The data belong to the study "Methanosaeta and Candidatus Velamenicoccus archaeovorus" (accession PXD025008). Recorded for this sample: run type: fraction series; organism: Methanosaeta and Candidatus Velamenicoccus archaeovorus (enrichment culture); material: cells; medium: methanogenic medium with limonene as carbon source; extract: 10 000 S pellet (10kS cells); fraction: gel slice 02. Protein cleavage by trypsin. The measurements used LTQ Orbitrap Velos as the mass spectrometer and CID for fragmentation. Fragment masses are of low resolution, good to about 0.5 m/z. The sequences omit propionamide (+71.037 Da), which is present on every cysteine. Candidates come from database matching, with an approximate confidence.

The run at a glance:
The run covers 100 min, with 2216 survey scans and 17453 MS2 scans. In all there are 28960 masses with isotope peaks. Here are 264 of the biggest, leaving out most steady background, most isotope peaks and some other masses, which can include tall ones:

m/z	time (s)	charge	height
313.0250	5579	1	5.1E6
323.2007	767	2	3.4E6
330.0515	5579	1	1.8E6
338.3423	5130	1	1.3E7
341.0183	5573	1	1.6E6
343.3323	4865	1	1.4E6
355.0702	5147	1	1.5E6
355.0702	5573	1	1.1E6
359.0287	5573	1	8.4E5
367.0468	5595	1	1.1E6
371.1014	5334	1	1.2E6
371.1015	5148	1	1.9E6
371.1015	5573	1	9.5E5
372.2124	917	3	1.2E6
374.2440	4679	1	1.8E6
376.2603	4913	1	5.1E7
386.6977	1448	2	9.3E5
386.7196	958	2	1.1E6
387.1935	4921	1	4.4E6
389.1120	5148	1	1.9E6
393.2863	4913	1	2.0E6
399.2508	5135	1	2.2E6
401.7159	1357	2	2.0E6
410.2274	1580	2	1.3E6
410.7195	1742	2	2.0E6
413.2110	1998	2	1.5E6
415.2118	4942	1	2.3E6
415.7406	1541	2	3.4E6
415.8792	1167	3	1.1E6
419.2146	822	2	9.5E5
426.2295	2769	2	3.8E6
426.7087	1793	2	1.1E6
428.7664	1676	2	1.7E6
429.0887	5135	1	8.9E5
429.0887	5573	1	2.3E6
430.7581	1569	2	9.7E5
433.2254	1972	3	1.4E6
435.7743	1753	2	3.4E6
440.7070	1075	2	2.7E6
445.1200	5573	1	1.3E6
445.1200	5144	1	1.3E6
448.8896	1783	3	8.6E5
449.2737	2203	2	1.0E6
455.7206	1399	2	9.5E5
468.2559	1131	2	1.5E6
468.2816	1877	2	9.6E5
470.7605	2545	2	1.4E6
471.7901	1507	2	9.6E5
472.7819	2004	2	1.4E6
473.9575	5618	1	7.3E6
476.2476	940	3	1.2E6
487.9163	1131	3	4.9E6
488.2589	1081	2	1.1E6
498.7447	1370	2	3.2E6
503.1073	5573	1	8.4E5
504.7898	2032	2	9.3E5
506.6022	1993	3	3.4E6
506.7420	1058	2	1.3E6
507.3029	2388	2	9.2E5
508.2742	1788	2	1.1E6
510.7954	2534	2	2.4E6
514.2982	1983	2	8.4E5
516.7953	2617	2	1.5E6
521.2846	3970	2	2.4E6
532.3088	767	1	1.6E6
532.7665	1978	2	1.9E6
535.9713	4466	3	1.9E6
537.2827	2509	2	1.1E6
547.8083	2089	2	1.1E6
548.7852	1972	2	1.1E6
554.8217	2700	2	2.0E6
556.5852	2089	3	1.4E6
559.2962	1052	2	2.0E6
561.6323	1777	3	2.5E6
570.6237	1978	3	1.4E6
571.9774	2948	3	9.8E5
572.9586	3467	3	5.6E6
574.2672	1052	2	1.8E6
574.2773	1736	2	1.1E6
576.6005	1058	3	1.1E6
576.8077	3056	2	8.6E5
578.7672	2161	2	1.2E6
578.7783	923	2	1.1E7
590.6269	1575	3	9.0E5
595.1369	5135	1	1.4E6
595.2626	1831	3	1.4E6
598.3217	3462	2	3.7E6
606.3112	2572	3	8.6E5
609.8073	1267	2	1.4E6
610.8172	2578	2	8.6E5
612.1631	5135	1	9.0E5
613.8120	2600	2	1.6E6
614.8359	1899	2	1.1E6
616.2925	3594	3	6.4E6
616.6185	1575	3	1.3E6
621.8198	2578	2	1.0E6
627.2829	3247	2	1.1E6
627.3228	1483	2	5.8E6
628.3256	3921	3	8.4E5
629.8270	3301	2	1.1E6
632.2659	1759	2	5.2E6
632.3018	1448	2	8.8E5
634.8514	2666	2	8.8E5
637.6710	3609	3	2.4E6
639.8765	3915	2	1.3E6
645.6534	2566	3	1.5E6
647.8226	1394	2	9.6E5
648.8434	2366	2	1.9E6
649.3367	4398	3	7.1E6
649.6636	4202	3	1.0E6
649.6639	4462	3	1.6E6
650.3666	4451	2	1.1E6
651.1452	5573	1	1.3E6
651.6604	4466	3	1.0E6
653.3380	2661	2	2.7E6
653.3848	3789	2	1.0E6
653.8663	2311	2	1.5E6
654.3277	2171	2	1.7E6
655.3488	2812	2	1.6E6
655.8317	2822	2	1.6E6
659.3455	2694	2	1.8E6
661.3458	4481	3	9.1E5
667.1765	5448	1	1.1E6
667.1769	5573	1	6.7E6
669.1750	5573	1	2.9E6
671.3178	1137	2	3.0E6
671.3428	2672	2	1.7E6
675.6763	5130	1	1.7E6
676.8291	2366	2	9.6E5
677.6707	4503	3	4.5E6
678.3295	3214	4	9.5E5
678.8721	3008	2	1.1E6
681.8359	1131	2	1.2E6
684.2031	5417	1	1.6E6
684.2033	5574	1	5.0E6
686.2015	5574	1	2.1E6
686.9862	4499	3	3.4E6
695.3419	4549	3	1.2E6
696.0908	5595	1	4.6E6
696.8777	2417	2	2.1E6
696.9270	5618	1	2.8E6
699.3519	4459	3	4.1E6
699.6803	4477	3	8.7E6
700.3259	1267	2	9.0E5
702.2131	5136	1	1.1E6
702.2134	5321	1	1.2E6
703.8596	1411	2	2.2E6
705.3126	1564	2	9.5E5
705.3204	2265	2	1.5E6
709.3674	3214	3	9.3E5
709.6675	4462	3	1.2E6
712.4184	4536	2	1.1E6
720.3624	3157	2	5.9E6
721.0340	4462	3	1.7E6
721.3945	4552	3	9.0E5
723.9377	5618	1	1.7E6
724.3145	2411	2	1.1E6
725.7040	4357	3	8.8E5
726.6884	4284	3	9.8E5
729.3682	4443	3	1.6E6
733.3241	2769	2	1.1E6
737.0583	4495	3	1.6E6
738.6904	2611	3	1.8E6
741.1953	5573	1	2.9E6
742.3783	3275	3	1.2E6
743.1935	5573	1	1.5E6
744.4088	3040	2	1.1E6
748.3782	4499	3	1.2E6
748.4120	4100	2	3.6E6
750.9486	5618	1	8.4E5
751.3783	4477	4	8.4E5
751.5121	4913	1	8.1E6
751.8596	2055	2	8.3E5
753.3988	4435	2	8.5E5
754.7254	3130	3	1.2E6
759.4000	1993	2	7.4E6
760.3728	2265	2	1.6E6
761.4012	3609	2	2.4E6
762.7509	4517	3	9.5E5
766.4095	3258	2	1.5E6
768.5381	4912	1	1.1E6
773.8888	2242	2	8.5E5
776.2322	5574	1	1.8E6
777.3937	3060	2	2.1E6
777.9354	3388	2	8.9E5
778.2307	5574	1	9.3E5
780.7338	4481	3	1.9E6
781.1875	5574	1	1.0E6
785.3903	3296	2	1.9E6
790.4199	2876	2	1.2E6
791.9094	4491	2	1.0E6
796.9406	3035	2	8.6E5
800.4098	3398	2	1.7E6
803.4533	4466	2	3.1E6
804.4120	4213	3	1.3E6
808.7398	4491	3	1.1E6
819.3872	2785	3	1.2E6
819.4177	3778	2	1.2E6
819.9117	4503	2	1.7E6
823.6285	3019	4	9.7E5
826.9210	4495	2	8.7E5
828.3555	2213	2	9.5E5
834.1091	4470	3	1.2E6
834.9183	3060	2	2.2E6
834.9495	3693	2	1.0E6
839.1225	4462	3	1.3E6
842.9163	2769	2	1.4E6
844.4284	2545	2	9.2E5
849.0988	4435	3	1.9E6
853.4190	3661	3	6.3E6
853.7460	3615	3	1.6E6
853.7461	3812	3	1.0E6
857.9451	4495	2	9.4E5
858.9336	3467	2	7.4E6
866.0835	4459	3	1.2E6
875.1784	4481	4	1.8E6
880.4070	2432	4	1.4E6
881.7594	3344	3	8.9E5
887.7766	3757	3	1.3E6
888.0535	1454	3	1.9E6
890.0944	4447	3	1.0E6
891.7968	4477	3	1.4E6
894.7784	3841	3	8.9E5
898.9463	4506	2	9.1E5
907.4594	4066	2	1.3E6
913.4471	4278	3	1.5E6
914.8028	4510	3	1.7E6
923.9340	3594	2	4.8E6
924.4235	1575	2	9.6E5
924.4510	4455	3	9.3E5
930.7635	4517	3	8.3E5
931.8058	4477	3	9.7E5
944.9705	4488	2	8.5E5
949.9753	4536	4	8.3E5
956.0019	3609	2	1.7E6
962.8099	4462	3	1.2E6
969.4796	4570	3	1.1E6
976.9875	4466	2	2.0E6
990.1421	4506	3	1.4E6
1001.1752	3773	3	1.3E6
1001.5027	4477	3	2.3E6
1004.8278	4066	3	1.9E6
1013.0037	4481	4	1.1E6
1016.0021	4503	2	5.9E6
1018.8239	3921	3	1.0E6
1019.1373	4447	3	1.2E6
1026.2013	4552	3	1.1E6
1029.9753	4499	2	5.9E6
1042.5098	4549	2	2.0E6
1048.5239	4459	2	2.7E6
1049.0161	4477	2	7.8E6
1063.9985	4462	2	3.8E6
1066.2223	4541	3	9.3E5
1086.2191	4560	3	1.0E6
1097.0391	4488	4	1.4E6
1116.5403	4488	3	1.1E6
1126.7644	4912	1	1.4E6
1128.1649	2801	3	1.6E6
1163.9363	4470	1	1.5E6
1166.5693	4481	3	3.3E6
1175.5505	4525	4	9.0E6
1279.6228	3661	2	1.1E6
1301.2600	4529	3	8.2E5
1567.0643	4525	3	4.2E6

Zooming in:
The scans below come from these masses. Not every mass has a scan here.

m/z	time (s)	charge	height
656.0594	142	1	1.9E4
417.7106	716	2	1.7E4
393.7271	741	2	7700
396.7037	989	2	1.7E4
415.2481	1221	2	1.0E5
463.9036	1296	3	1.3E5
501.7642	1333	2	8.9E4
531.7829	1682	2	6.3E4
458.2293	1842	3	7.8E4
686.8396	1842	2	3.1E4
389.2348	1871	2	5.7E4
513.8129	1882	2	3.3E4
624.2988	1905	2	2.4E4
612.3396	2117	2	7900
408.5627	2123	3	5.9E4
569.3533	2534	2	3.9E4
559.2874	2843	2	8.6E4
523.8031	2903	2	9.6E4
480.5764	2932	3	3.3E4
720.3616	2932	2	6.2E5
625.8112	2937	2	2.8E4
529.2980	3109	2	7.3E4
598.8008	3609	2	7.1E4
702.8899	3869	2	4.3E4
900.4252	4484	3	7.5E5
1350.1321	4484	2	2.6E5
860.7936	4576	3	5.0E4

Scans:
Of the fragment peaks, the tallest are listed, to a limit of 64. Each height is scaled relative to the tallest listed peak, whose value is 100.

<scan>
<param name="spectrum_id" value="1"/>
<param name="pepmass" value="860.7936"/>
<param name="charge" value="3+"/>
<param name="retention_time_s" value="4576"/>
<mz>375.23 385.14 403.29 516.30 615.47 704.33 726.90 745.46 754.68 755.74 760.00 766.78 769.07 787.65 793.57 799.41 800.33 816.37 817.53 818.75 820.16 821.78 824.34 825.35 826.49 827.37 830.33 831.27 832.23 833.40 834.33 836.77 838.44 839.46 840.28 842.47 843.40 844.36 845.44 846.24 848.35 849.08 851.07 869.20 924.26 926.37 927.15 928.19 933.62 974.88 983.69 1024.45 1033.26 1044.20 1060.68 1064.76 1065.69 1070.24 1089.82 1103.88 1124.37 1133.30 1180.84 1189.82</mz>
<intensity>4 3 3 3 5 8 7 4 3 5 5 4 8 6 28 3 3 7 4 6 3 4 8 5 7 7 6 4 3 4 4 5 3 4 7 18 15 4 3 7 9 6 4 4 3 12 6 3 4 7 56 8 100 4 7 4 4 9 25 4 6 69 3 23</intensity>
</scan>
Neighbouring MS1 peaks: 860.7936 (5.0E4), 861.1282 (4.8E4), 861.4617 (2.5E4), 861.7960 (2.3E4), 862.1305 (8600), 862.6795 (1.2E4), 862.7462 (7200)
Peak annotations: 839.46 [y7], 1065.69 [y9 +LL], 769.07 [y14 2+], 926.37 [y17 2+ +DTV], 983.69 [y18 2+ +N], 1033.26 [y19 2+ +V], 1089.82 [y20 2+ +L], 1133.30 [y21 2+ +S], 1189.82 [y22 2+ +I], 793.57 [y22 3+], 403.29 [b4], 516.30 [b5 +L], 615.47 [b6 +V], 1024.45 [y19-H2O 2+ or y19-NH3 2+]
Peptide: AMISLVNDTVEGADVLLHLVDVTR
How sure: 0.99

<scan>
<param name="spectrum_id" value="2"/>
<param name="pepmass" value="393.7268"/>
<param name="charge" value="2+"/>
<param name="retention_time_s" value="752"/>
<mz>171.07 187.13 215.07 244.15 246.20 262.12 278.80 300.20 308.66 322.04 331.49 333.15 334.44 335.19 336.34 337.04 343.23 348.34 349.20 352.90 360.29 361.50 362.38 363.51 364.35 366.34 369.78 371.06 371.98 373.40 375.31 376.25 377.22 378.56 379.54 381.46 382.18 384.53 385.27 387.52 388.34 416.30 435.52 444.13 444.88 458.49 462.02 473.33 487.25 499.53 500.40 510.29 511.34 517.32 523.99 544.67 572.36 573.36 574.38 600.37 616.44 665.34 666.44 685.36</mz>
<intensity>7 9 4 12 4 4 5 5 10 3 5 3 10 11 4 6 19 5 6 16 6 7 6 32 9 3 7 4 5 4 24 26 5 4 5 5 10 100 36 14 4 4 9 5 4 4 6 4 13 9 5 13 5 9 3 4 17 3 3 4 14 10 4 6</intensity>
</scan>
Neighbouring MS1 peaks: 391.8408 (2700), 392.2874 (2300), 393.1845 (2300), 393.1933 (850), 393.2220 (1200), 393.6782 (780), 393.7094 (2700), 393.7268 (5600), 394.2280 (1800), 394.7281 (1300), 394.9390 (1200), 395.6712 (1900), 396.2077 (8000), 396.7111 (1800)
Peak annotations: no ion series assigned
Peptide: unassigned

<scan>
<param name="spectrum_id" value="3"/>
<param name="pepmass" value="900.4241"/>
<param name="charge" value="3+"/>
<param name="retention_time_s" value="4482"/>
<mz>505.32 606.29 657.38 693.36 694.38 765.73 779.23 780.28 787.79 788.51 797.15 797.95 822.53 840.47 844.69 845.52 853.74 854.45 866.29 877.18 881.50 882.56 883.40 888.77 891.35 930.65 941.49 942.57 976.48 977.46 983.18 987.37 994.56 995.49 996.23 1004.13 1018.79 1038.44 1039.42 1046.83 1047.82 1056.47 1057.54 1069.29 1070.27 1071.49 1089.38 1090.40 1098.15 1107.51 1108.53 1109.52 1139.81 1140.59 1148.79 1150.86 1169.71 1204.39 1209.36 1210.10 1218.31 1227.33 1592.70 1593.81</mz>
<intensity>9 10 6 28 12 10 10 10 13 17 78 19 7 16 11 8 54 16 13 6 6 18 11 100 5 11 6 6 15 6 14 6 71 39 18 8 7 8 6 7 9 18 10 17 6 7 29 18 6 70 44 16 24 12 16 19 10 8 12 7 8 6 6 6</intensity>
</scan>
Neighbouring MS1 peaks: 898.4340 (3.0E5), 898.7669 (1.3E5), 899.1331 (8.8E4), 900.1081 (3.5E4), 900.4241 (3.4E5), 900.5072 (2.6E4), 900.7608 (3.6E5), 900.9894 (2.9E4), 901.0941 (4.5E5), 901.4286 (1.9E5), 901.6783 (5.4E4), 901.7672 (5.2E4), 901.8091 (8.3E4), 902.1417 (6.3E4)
Peak annotations: 505.32 [y4], 606.29 [y5 +T], 693.36 [y6 +S], 840.47 [y7 +F], 941.49 [y8 +T], 1056.47 [y9 +D], 1592.70 [y13], 797.15 [y13 2+], 853.74 [y14 2+ +L], 1227.33 [y21 2+], 881.50 [b8], 994.56 [b9 +L], 1107.51 [b10 +L], 765.73 [b13 2+ +PYY], 930.65 [b16 2+ +LDT], 1004.13 [b17 2+ +F], 1047.82 [b18 2+ +S], 1098.15 [b19 2+ +T], 1148.79 [b20 2+ +T], 1218.31 [y21-H2O 2+], 976.48 [b9-H2O], 1139.81 [b20-H2O 2+], 1038.44 [y9-H2O or b18-H2O 2+], 1169.71 [y20 2+ or y10], 694.38 [y6 isotope], 977.46 [b9-H2O isotope], 995.49 [b9 isotope], 1057.54 [y9 isotope], 1108.53 [b10 isotope], 1593.81 [y13 isotope]
Peptide: FVDSDDTTLLPYYLDTFSTTEQK
How sure: 0.99

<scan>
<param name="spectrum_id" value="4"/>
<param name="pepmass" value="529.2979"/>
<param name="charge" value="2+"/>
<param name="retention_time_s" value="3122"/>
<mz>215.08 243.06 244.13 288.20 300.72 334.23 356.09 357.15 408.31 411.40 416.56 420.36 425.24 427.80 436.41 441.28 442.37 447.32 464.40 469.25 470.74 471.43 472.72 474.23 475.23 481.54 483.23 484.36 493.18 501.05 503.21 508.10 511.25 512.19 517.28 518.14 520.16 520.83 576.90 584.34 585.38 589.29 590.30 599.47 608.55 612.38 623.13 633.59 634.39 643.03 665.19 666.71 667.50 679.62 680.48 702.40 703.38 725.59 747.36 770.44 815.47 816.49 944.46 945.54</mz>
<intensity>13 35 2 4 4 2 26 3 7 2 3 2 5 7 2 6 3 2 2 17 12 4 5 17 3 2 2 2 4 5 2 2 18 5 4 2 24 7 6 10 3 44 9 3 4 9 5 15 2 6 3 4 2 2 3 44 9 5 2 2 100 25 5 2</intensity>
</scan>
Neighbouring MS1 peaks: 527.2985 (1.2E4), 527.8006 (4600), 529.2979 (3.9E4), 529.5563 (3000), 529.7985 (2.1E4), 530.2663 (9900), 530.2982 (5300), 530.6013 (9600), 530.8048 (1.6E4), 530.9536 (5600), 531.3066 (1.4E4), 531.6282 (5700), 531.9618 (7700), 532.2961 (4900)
Peak annotations: 288.20 [y2 +LR], 474.23 [y4 +GE], 589.29 [y5 +D], 702.40 [y6 +L], 815.47 [y7 +L], 944.46 [y8 +E], 472.72 [y8 2+], 243.06 [b2 +IE], 356.09 [b3 +L], 469.25 [b4 +L], 584.34 [b5 +D], 770.44 [b7 +GE], 215.08 [a2], 441.28 [a4], 520.16 [precursor-H2O 2+], 357.15 [b3 isotope], 475.23 [y4 isotope], 585.38 [b5 isotope], 590.30 [y5 isotope], 703.38 [y6 isotope], 816.49 [y7 isotope], 945.54 [y8 isotope]
Peptide: IELLDGELR
How sure: 0.99

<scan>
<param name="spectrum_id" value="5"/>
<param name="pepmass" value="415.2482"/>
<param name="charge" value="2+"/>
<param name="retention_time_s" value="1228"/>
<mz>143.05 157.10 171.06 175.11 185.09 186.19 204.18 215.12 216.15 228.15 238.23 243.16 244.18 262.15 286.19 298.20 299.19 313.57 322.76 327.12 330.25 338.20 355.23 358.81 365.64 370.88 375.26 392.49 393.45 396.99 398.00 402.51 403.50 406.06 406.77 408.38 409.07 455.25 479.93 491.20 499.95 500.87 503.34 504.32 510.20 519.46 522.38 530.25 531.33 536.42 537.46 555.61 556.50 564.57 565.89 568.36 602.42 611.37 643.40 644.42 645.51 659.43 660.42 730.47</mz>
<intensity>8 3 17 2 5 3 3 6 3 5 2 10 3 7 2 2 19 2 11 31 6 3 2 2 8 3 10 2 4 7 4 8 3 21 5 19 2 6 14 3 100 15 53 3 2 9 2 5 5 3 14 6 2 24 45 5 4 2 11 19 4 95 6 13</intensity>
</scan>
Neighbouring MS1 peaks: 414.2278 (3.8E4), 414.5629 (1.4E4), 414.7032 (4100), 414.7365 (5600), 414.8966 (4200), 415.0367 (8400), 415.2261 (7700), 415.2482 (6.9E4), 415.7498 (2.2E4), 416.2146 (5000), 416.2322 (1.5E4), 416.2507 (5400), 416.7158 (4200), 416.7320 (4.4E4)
Peak annotations: 175.11 [y1 +R], 531.33 [y4 +EKV], 659.43 [y5 +Q], 330.25 [y5 2+], 730.47 [y6 +A], 171.06 [b2 +VA], 299.19 [b3 +Q], 157.10 [y1-H2O], 660.42 [y5 isotope]
Peptide: VAQEKVR
How sure: 0.85
Not ruled out: QVVQISR (0.10)
The fragments do not clearly separate these candidates.

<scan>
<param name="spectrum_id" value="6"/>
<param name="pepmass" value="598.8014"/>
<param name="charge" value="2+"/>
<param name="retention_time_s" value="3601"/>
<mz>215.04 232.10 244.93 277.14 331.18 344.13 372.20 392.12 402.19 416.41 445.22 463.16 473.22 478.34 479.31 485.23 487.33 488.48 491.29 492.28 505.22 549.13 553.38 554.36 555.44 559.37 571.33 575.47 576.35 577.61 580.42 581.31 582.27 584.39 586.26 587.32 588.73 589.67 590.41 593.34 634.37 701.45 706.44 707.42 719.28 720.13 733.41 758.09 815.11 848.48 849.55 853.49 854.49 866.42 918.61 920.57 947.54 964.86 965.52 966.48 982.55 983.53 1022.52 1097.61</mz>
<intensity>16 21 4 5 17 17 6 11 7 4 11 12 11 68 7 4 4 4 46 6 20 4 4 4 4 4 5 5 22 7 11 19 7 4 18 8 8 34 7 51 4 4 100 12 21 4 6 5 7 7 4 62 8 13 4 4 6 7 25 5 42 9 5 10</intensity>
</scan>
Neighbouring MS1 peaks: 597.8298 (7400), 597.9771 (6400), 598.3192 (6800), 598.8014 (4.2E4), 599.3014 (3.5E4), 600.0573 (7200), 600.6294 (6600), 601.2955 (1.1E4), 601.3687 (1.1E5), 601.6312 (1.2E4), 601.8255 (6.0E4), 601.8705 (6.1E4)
Peak annotations: 232.10 [y2 +GR], 331.18 [y3 +V], 478.34 [y4 +F], 593.34 [y5 +D], 706.44 [y6 +I], 853.49 [y7 +F], 982.55 [y8 +E], 1097.61 [y9 +D], 215.04 [b2 +VD], 344.13 [b3 +E], 491.29 [b4 +F], 719.28 [b6 +ID], 866.42 [b7 +F], 965.52 [b8 +V], 1022.52 [b9 +G], 473.22 [b4-H2O], 586.26 [b5-H2O], 701.45 [b6-H2O], 848.48 [b7-H2O], 947.54 [b8-H2O], 463.16 [a4], 576.35 [y5-NH3 or a5], 589.67 [precursor-H2O 2+], 479.31 [y4 isotope], 492.28 [b4 isotope], 587.32 [b5-H2O isotope], 707.42 [y6 isotope], 720.13 [b6 isotope], 849.55 [b7-H2O isotope], 854.49 [y7 isotope], 966.48 [b8 isotope], 983.53 [y8 isotope]
Peptide: VDEFIDFVGR
How sure: 0.99

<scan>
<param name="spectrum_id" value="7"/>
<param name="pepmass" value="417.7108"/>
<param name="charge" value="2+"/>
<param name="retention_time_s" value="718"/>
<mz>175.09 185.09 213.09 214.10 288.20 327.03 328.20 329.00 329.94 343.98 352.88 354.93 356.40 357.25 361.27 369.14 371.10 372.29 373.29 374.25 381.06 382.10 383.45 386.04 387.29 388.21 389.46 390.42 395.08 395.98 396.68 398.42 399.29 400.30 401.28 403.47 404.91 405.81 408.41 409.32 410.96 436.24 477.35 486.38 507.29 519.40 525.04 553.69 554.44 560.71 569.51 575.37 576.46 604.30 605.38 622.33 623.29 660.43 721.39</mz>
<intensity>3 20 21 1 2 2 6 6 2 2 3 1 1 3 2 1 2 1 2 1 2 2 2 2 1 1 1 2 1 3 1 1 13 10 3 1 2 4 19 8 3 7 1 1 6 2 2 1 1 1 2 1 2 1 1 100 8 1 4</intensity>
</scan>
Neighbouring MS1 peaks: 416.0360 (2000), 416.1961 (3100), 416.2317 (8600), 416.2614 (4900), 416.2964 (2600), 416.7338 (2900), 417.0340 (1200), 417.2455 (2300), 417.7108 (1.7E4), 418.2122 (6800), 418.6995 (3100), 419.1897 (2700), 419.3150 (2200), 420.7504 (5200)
Peak annotations: 175.09 [y1 +R], 436.24 [y3 +SC], 507.29 [y4 +A], 622.33 [y5 +D], 721.39 [y6 +V], 213.09 [b2 +IV], 328.20 [b3 +D], 399.29 [b4 +A], 185.09 [a2], 623.29 [y5 isotope]
Peptide: IVDASCR
How sure: 0.99

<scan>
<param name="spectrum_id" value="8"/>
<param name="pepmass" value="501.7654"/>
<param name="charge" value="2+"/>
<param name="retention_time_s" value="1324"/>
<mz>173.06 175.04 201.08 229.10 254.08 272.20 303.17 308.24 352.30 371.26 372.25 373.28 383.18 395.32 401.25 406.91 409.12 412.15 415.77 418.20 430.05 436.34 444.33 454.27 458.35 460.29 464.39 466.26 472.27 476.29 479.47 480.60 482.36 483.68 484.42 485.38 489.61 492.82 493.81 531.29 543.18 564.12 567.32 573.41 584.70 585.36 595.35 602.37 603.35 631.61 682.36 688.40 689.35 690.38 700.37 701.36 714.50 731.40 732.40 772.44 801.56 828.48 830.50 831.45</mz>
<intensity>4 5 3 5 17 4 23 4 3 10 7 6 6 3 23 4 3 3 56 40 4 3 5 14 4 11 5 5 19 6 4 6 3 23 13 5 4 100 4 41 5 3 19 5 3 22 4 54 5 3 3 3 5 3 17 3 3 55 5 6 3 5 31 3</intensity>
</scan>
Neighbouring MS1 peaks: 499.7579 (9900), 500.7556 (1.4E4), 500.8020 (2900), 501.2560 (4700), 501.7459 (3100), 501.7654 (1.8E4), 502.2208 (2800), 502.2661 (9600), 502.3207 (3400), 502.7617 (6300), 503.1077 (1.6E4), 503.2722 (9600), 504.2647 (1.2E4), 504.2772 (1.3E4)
Peak annotations: 303.17 [y2 +QR], 418.20 [y3 +D], 531.29 [y4 +L], 602.37 [y5 +A], 731.40 [y6 +E], 830.50 [y7 +V], 415.77 [y7 2+], 173.06 [b2 +AT], 272.20 [b3 +V], 401.25 [b4 +E], 472.27 [b5 +A], 585.36 [b6 +L], 700.37 [b7 +D], 828.48 [b8 +Q], 254.08 [b3-H2O], 383.18 [b4-H2O], 454.27 [b5-H2O], 567.32 [b6-H2O], 682.36 [b7-H2O], 492.82 [precursor-H2O 2+], 603.35 [y5 isotope], 701.36 [b7 isotope], 732.40 [y6 isotope], 831.45 [y7 isotope]
Peptide: ATVEALDQR
How sure: 0.99

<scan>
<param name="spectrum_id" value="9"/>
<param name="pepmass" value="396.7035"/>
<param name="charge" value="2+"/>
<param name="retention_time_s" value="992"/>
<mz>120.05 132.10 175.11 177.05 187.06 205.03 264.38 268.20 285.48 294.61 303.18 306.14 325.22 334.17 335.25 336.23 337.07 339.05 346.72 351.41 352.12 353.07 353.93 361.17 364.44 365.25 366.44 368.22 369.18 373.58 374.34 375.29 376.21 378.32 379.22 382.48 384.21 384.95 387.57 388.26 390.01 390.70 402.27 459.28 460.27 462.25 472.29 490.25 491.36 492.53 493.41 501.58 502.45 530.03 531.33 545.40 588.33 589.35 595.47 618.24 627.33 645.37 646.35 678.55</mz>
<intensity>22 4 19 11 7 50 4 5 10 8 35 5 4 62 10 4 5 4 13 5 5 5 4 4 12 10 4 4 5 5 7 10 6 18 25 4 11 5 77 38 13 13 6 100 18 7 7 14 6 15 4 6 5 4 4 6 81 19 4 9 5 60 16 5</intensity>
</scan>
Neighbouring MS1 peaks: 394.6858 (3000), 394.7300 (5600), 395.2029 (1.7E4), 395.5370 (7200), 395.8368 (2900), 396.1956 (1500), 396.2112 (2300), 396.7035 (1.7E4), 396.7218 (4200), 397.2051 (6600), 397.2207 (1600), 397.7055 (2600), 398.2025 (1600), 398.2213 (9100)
Peak annotations: 175.11 [y1 +R], 303.18 [y2 +Q], 402.27 [y3 +V], 459.28 [y4 +G], 588.33 [y5 +E], 645.37 [y6 +G], 205.03 [b2 +FG], 334.17 [b3 +E], 490.25 [b5 +GV], 618.24 [b6 +Q], 384.21 [y3-H2O], 627.33 [y6-H2O], 187.06 [b2-H2O], 472.29 [b5-H2O], 177.05 [a2], 306.14 [a3], 462.25 [a5], 387.57 [precursor-H2O 2+], 460.27 [y4 isotope], 491.36 [b5 isotope], 589.35 [y5 isotope], 646.35 [y6 isotope]
Peptide: FGEGVQR
How sure: 0.99

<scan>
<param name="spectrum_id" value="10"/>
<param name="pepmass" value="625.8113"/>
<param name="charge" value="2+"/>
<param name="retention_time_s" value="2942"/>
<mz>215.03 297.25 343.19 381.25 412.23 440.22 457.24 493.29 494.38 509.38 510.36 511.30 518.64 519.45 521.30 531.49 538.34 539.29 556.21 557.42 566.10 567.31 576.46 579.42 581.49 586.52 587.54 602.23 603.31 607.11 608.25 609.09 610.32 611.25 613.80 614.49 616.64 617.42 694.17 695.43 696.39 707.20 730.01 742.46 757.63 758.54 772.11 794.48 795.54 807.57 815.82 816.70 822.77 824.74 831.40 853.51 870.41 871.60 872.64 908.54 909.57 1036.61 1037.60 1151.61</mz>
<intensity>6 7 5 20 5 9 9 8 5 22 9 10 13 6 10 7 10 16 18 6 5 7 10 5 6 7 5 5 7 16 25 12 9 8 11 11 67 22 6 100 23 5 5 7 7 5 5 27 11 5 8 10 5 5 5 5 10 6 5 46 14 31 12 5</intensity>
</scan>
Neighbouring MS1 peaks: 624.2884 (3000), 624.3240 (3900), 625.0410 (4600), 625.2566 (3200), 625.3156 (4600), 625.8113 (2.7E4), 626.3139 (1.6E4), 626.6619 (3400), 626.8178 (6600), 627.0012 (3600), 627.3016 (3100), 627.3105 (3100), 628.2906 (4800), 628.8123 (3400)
Peak annotations: 381.25 [y3 +SFK], 509.38 [y4 +Q], 695.43 [y5 +W], 794.48 [y6 +V], 908.54 [y7 +N], 1036.61 [y9 +GA], 1151.61 [y10 +D], 576.46 [y10 2+], 215.03 [b2 +VD], 343.19 [b4 +GA], 457.24 [b5 +N], 556.21 [b6 +V], 742.46 [b7 +W], 870.41 [b8 +Q], 440.22 [b5-NH3], 538.34 [b6-H2O], 539.29 [b6-NH3], 853.51 [b8-NH3], 616.64 [precursor-H2O 2+], 510.36 [y4 isotope], 696.39 [y5 isotope], 795.54 [y6 isotope], 871.60 [b8 isotope], 909.57 [y7 isotope], 1037.60 [y9 isotope]
Peptide: VDGANVWQSFK
How sure: 0.99

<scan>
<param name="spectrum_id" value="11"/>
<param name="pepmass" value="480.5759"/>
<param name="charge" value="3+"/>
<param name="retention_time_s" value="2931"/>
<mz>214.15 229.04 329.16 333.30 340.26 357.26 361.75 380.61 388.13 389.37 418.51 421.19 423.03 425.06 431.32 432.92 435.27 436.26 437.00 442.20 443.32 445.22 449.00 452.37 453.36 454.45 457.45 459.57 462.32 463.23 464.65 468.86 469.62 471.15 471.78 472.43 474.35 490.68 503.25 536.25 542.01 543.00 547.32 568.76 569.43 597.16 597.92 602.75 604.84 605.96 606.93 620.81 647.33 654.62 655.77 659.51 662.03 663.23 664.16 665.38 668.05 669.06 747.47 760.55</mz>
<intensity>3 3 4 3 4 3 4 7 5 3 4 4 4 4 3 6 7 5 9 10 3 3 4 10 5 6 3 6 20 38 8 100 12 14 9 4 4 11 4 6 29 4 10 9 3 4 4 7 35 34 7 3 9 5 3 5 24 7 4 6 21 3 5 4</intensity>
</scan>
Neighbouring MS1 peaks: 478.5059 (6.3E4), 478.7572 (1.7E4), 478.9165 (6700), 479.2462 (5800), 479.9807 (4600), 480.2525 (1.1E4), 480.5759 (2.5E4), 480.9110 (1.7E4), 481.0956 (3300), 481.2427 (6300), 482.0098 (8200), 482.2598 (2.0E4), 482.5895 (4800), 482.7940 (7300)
Peak annotations: 435.27 [y3 +PYR], 536.25 [y4 +T], 665.38 [y5 +E], 214.15 [b2 +VN], 329.16 [b3 +D], 442.20 [b4 +L], 647.33 [y5-H2O], 462.32 [y7-H2O 2+], 490.68 [y8-H2O 2+], 547.32 [y9-H2O 2+], 604.84 [y10-H2O 2+], 471.15 [y7 2+ or a5], 662.03 [y11-H2O 2+ or b6], 443.32 [b4 isotope]
Peptide: VNDLGYLETPYR
How sure: 0.99

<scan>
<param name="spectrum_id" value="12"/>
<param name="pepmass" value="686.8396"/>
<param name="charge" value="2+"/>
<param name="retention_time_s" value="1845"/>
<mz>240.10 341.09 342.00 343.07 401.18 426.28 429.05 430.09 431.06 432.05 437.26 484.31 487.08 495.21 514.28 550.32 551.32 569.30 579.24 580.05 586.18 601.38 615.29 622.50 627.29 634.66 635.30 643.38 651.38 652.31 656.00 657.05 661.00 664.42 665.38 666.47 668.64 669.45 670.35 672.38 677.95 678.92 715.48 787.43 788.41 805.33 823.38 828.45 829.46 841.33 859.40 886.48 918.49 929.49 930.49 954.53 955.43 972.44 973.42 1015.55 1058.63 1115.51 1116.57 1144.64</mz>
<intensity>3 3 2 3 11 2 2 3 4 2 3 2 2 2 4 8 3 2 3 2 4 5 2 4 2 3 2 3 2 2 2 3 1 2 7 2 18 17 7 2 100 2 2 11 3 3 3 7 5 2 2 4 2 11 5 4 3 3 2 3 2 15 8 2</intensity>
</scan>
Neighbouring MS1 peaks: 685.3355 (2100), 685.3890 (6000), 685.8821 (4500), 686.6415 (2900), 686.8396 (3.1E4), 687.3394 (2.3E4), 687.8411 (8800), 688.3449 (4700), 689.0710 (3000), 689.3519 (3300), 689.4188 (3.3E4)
Peak annotations: 437.26 [y3 +YVR], 550.32 [y4 +I], 665.38 [y5 +D], 828.45 [y6 +Y], 929.49 [y7 +T], 1058.63 [y8 +E], 1115.51 [y9 +G], 622.50 [y10 2+ +K], 823.38 [b7], 240.10 [b2-H2O], 426.28 [b4-H2O], 805.33 [b7-H2O], 677.95 [precursor-H2O 2+], 551.32 [y4 isotope], 666.47 [y5 isotope], 829.46 [y6 isotope], 930.49 [y7 isotope], 1116.57 [y9 isotope]
Peptide: EKGETYDIYVR
How sure: 0.99

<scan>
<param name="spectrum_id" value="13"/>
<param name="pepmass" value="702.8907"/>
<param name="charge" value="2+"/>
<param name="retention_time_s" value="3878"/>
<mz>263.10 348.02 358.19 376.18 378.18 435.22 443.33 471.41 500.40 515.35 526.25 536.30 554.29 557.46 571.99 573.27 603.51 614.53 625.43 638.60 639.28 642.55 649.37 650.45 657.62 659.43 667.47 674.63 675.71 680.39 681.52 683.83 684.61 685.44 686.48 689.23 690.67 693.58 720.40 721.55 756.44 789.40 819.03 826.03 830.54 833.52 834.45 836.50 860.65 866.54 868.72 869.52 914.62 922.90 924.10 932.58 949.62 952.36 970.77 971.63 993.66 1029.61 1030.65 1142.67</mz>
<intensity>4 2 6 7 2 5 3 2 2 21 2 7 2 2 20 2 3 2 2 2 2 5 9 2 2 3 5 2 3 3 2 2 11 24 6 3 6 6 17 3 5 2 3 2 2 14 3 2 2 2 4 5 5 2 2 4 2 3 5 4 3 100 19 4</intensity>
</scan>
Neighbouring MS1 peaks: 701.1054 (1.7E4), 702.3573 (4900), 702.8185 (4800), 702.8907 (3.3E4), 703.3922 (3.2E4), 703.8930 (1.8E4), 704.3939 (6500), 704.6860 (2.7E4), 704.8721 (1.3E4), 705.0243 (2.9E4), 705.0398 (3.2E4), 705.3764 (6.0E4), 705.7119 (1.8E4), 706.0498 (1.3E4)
Peak annotations: 378.18 [y4], 435.22 [y5 +G], 536.30 [y6 +T], 649.37 [y7 +I], 720.40 [y8 +A], 833.52 [y9 +I], 932.58 [y10 +V], 1029.61 [y11 +P], 515.35 [y11 2+], 1142.67 [y12 +I], 571.99 [y12 2+], 263.10 [b2 +FD], 376.18 [b3 +I], 685.44 [b6 +PVI], 756.44 [b7 +A], 869.52 [b8 +I], 914.62 [y10-H2O], 358.19 [b3-H2O], 554.29 [b5-H2O], 667.47 [b6-H2O], 650.45 [y7 isotope], 686.48 [b6 isotope], 721.55 [y8 isotope], 834.45 [y9 isotope], 1030.65 [y11 isotope]
Peptide: FDIPVIAITGSSGK
How sure: 0.99

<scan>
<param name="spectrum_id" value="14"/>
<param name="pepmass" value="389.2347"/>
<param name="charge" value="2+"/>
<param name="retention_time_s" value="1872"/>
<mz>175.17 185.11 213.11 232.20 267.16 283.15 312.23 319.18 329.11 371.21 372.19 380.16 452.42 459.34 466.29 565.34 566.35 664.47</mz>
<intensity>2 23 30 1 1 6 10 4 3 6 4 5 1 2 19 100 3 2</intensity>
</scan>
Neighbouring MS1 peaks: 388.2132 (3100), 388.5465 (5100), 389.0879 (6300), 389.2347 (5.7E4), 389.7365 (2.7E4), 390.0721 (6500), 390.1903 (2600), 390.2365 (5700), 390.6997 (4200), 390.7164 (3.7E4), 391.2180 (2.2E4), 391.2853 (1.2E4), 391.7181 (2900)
Peak annotations: 175.17 [y1 +R], 232.20 [y2 +G], 319.18 [y3 +S], 466.29 [y4 +F], 565.34 [y5 +V], 283.15 [y5 2+], 664.47 [y6 +V], 213.11 [b2 +LV], 312.23 [b3 +V], 459.34 [b4 +F], 185.11 [a2], 566.35 [y5 isotope]
Peptide: LVVFSGR
How sure: 0.99

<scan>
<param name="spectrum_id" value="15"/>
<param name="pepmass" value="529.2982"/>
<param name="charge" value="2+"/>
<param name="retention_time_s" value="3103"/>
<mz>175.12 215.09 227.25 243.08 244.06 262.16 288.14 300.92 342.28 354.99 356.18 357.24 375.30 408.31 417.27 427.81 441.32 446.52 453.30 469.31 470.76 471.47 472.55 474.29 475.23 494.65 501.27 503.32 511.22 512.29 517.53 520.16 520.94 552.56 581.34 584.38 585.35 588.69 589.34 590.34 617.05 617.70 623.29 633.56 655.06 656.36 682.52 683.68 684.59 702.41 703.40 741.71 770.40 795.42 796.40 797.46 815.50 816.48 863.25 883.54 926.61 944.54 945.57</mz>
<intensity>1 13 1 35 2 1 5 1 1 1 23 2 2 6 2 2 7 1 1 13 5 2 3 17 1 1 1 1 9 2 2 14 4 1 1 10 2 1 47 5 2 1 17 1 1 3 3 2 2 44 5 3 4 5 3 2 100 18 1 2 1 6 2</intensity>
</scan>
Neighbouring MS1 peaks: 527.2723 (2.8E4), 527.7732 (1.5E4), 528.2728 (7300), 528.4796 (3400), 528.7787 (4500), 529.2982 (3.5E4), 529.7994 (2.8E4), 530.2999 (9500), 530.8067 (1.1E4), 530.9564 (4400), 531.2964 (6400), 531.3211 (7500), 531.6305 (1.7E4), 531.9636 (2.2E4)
The same precursor as scan 4 and at about the same time. Recurring here: scan 4's b5, b7, y2, y4, y5, y6, y7 and y8.
Peak annotations: 288.14 [y2 +LR], 474.29 [y4 +GE], 589.34 [y5 +D], 702.41 [y6 +L], 815.50 [y7 +L], 408.31 [y7 2+], 944.54 [y8 +E], 243.08 [b2 +IE], 356.18 [b3 +L], 469.31 [b4 +L], 584.38 [b5 +D], 770.40 [b7 +GE], 883.54 [b8 +L], 623.29 [b6-H2O], 215.09 [a2], 441.32 [a4], 520.16 [precursor-H2O 2+], 357.24 [b3 isotope], 475.23 [y4 isotope], 585.35 [b5 isotope], 590.34 [y5 isotope], 703.40 [y6 isotope], 816.48 [y7 isotope], 945.57 [y8 isotope]
Peptide: IELLDGELR
How sure: 0.99

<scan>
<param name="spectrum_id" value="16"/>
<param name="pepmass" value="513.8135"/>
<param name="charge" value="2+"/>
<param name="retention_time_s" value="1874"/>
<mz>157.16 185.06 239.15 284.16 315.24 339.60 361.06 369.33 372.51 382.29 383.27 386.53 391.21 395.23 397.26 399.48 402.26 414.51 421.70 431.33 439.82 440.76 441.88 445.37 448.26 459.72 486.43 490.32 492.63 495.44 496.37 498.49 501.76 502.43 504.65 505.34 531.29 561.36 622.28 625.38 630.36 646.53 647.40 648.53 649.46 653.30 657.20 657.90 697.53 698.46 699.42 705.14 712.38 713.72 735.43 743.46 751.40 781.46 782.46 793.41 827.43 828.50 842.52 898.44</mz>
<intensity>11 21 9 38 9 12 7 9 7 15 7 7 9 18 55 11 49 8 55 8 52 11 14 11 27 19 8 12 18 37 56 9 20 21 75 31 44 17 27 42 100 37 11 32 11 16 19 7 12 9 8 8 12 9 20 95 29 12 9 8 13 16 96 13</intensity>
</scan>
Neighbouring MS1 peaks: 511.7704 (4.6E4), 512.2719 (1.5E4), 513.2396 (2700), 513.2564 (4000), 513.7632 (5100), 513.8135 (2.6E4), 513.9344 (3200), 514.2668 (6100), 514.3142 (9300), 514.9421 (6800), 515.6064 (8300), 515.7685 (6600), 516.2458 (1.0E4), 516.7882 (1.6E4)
Peak annotations: 315.24 [y3 +PAK], 402.26 [y4 +S], 531.29 [y5 +E], 630.36 [y6 +V], 743.46 [y7 +I], 372.51 [y7 2+], 842.52 [y8 +V], 421.70 [y8 2+], 185.06 [b2 +AI], 284.16 [b3 +V], 397.26 [b4 +I], 496.37 [b5 +V], 625.38 [b6 +E], 712.38 [b7 +S], 157.16 [a2], 369.33 [a4], 781.46 [a8], 504.65 [precursor-H2O 2+]
Peptide: AIVIVESPAK
How sure: 0.99

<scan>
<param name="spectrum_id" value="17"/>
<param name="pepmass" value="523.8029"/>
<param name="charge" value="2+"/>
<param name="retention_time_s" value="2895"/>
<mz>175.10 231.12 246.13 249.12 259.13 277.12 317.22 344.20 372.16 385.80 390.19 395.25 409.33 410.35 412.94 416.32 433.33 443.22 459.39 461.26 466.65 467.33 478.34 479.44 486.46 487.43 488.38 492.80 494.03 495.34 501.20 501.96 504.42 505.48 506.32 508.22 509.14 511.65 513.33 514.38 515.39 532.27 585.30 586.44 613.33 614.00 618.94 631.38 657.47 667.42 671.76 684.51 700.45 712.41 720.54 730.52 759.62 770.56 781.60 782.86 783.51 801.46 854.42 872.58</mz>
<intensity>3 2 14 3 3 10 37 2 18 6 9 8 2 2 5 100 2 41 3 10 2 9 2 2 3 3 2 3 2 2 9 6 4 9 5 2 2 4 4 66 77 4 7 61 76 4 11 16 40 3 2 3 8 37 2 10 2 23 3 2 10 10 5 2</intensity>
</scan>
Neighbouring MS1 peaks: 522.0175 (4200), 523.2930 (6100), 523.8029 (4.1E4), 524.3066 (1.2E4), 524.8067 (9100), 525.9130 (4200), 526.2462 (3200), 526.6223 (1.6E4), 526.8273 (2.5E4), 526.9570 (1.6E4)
Peak annotations: 175.10 [y1 +R], 246.13 [y2 +A], 317.22 [y3 +A], 416.32 [y4 +V], 515.39 [y5 +V], 586.44 [y6 +A], 657.47 [y7 +A], 770.56 [y8 +L], 385.80 [y8 2+], 459.39 [y9 2+ +F], 277.12 [b2 +EF], 390.19 [b3 +L], 461.26 [b4 +A], 532.27 [b5 +A], 631.38 [b6 +V], 730.52 [b7 +V], 801.46 [b8 +A], 872.58 [b9 +A], 259.13 [b2-H2O], 372.16 [b3-H2O], 443.22 [b4-H2O], 613.33 [b6-H2O], 712.41 [b7-H2O], 783.51 [b8-H2O], 854.42 [b9-H2O], 249.12 [a2]
Peptide: EFLAAVVAAR
How sure: 0.99

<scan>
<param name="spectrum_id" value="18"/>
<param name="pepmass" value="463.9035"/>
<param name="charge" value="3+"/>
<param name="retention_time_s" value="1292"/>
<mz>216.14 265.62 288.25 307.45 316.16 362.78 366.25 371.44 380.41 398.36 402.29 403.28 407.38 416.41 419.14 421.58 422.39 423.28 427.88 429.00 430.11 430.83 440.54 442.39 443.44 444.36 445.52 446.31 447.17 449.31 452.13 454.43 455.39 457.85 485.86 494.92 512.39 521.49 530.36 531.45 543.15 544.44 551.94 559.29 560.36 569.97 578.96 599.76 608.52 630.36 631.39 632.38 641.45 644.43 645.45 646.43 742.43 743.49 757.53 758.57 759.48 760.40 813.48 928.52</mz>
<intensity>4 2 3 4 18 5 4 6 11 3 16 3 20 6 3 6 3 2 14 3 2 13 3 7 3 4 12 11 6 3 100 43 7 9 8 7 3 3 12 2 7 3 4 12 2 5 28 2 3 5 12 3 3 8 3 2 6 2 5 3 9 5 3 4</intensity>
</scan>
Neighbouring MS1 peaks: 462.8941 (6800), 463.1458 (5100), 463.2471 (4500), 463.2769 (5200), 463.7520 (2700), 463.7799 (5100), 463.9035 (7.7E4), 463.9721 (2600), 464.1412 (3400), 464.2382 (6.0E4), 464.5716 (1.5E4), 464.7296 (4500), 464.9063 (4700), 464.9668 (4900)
Peak annotations: 288.25 [y2 +LR], 402.29 [y3 +N], 530.36 [y4 +Q], 631.39 [y5 +T], 216.14 [b2 +SK], 444.36 [b4 +DI], 559.29 [b5 +D], 630.36 [b6 +A], 759.48 [b7 +E], 380.41 [b7 2+], 430.83 [b8 2+ +T], 494.92 [b9 2+ +Q], 551.94 [b10 2+ +N], 407.38 [y7-H2O 2+], 578.96 [y10-H2O 2+], 316.16 [b6 2+ or y5 2+], 457.85 [precursor-H2O 3+], 403.28 [y3 isotope], 531.45 [y4 isotope], 560.36 [b5 isotope], 632.38 [y5 isotope]
Peptide: SKDIDAETQNLR
How sure: 0.99

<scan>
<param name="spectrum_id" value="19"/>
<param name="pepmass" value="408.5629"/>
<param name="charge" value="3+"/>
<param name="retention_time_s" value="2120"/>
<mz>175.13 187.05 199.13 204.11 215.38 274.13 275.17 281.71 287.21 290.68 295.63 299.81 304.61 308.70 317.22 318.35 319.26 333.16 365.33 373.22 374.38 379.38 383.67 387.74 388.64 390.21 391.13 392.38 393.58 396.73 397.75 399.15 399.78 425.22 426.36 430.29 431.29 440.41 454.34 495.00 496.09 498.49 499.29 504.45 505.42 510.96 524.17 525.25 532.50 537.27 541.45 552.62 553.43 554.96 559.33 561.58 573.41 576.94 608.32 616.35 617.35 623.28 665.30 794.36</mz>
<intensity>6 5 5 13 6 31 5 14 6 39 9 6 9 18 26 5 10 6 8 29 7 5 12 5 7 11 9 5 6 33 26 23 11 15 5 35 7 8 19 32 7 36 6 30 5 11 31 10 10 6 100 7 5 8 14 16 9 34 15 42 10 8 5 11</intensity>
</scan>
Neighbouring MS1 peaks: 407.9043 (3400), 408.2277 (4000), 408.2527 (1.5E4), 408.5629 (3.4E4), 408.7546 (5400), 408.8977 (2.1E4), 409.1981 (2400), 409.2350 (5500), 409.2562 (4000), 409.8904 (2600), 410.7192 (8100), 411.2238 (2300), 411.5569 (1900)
Peak annotations: 204.11 [y2 +GK], 317.22 [y3 +L], 430.29 [y4 +L], 559.33 [y5 +E], 616.35 [y6 +G], 308.70 [y6 2+], 365.33 [y7 2+ +L], 541.45 [y11 2+], 576.94 [y12 2+ +A], 608.32 [b7], 304.61 [b7 2+], 665.30 [b8 +G], 794.36 [b9 +E], 454.34 [b10 2+ +L], 510.96 [b11 2+ +L], 187.05 [y2-NH3], 390.21 [b5-H2O], 295.63 [b7-H2O 2+], 431.29 [y4 isotope], 617.35 [y6 isotope]
Peptide: AAAHGSLGELLGK
How sure: 0.99

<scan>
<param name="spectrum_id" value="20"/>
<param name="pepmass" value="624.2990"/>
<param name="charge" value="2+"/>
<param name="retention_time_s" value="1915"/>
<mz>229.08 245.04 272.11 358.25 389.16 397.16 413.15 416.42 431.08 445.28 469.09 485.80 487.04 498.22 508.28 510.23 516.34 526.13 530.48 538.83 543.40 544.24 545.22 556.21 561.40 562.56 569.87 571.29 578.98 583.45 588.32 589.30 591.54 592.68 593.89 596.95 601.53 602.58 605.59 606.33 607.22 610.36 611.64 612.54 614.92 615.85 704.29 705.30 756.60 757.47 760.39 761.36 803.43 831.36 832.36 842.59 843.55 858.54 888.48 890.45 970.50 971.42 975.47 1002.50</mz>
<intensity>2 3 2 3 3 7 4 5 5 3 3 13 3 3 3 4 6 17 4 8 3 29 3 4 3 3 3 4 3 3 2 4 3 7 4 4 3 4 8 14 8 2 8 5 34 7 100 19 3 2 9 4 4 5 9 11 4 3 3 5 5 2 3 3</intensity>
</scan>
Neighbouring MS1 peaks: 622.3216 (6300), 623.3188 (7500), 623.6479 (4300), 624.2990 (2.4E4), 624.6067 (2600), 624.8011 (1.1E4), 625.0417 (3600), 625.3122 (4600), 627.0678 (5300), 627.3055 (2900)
Peak annotations: 704.29 [y6], 803.43 [y7 +V], 890.45 [y8 +S], 358.25 [b3 +IDE], 445.28 [b4 +S], 544.24 [b5 +V], 589.30 [y5-H2O], 526.13 [b5-H2O], 760.39 [a7], 614.92 [precursor-H2O 2+], 545.22 [b5 isotope], 705.30 [y6 isotope]
Peptide: IDESVPM[+15.9949]VDAR
How sure: 0.99

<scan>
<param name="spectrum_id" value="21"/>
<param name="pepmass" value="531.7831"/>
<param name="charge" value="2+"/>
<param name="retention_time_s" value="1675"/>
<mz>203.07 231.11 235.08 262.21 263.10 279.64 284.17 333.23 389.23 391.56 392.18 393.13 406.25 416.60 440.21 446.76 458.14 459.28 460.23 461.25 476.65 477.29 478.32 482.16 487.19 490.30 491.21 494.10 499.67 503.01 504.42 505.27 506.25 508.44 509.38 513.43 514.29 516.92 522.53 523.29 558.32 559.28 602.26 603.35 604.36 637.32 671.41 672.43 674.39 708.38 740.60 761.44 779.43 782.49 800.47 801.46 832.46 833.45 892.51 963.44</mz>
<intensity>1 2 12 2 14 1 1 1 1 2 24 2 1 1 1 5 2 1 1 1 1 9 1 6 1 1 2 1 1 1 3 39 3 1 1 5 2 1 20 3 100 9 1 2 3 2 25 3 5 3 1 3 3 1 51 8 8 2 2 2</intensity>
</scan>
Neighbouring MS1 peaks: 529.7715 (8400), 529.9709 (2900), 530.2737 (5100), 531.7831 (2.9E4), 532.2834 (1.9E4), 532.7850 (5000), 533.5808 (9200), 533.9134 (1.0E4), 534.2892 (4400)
Peak annotations: 558.32 [y5], 671.41 [y6 +I], 800.47 [y7 +E], 963.44 [y8 +Y], 263.10 [b2 +VY], 392.18 [b3 +E], 505.27 [b4 +I], 801.46 [b7 +PQA], 235.08 [a2], 477.29 [a4], 522.53 [precursor-H2O 2+], 393.13 [b3 isotope], 506.25 [b4 isotope], 559.28 [y5 isotope], 672.43 [y6 isotope]
Peptide: VYEIPQASR
How sure: 0.99

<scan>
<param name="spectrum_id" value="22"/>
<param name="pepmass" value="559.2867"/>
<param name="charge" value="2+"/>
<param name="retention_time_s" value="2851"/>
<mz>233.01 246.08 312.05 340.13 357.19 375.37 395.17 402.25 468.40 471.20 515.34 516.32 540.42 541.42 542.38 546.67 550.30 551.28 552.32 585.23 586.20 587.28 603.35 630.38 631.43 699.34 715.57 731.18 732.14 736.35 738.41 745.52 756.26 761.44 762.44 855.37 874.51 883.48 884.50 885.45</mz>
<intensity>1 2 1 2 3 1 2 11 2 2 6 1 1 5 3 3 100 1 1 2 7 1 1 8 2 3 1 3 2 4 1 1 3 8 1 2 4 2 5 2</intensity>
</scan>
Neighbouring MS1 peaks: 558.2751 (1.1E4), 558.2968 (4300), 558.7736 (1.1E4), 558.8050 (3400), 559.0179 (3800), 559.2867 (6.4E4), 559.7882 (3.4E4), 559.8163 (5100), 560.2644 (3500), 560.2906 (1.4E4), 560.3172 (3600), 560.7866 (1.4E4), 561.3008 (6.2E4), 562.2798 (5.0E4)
Peak annotations: 246.08 [y2 +AR], 402.25 [y4 +GV], 515.34 [y5 +L], 630.38 [y6 +D], 761.44 [y7 +M], 874.51 [y8 +I], 357.19 [b3 +QDI], 471.20 [b4-NH3], 586.20 [b5-NH3], 699.34 [b6-NH3], 756.26 [b7-NH3], 550.30 [precursor-H2O 2+], 516.32 [y5 isotope], 587.28 [b5-NH3 isotope], 631.43 [y6 isotope], 762.44 [y7 isotope]
Peptide: QDIMDLGVAR
How sure: 0.99

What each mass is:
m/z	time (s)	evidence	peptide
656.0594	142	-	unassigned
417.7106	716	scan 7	IVDASCR
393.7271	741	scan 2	unassigned
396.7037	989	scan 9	FGEGVQR
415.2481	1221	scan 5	VAQEKVR
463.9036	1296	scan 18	SKDIDAETQNLR
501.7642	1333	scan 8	ATVEALDQR
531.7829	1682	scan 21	VYEIPQASR
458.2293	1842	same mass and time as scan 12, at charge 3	EKGETYDIYVR
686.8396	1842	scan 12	EKGETYDIYVR
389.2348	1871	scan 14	LVVFSGR
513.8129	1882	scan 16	AIVIVESPAK
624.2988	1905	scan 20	IDESVPM[+15.9949]VDAR
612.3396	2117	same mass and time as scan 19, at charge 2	AAAHGSLGELLGK
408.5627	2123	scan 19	AAAHGSLGELLGK
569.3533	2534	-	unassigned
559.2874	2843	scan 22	QDIMDLGVAR
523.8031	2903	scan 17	EFLAAVVAAR
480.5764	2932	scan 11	VNDLGYLETPYR
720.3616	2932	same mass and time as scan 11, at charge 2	VNDLGYLETPYR
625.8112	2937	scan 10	VDGANVWQSFK
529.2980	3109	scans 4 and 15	IELLDGELR
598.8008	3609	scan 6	VDEFIDFVGR
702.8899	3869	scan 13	FDIPVIAITGSSGK
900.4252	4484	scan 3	FVDSDDTTLLPYYLDTFSTTEQK
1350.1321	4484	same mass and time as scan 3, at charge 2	FVDSDDTTLLPYYLDTFSTTEQK
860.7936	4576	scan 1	AMISLVNDTVEGADVLLHLVDVTR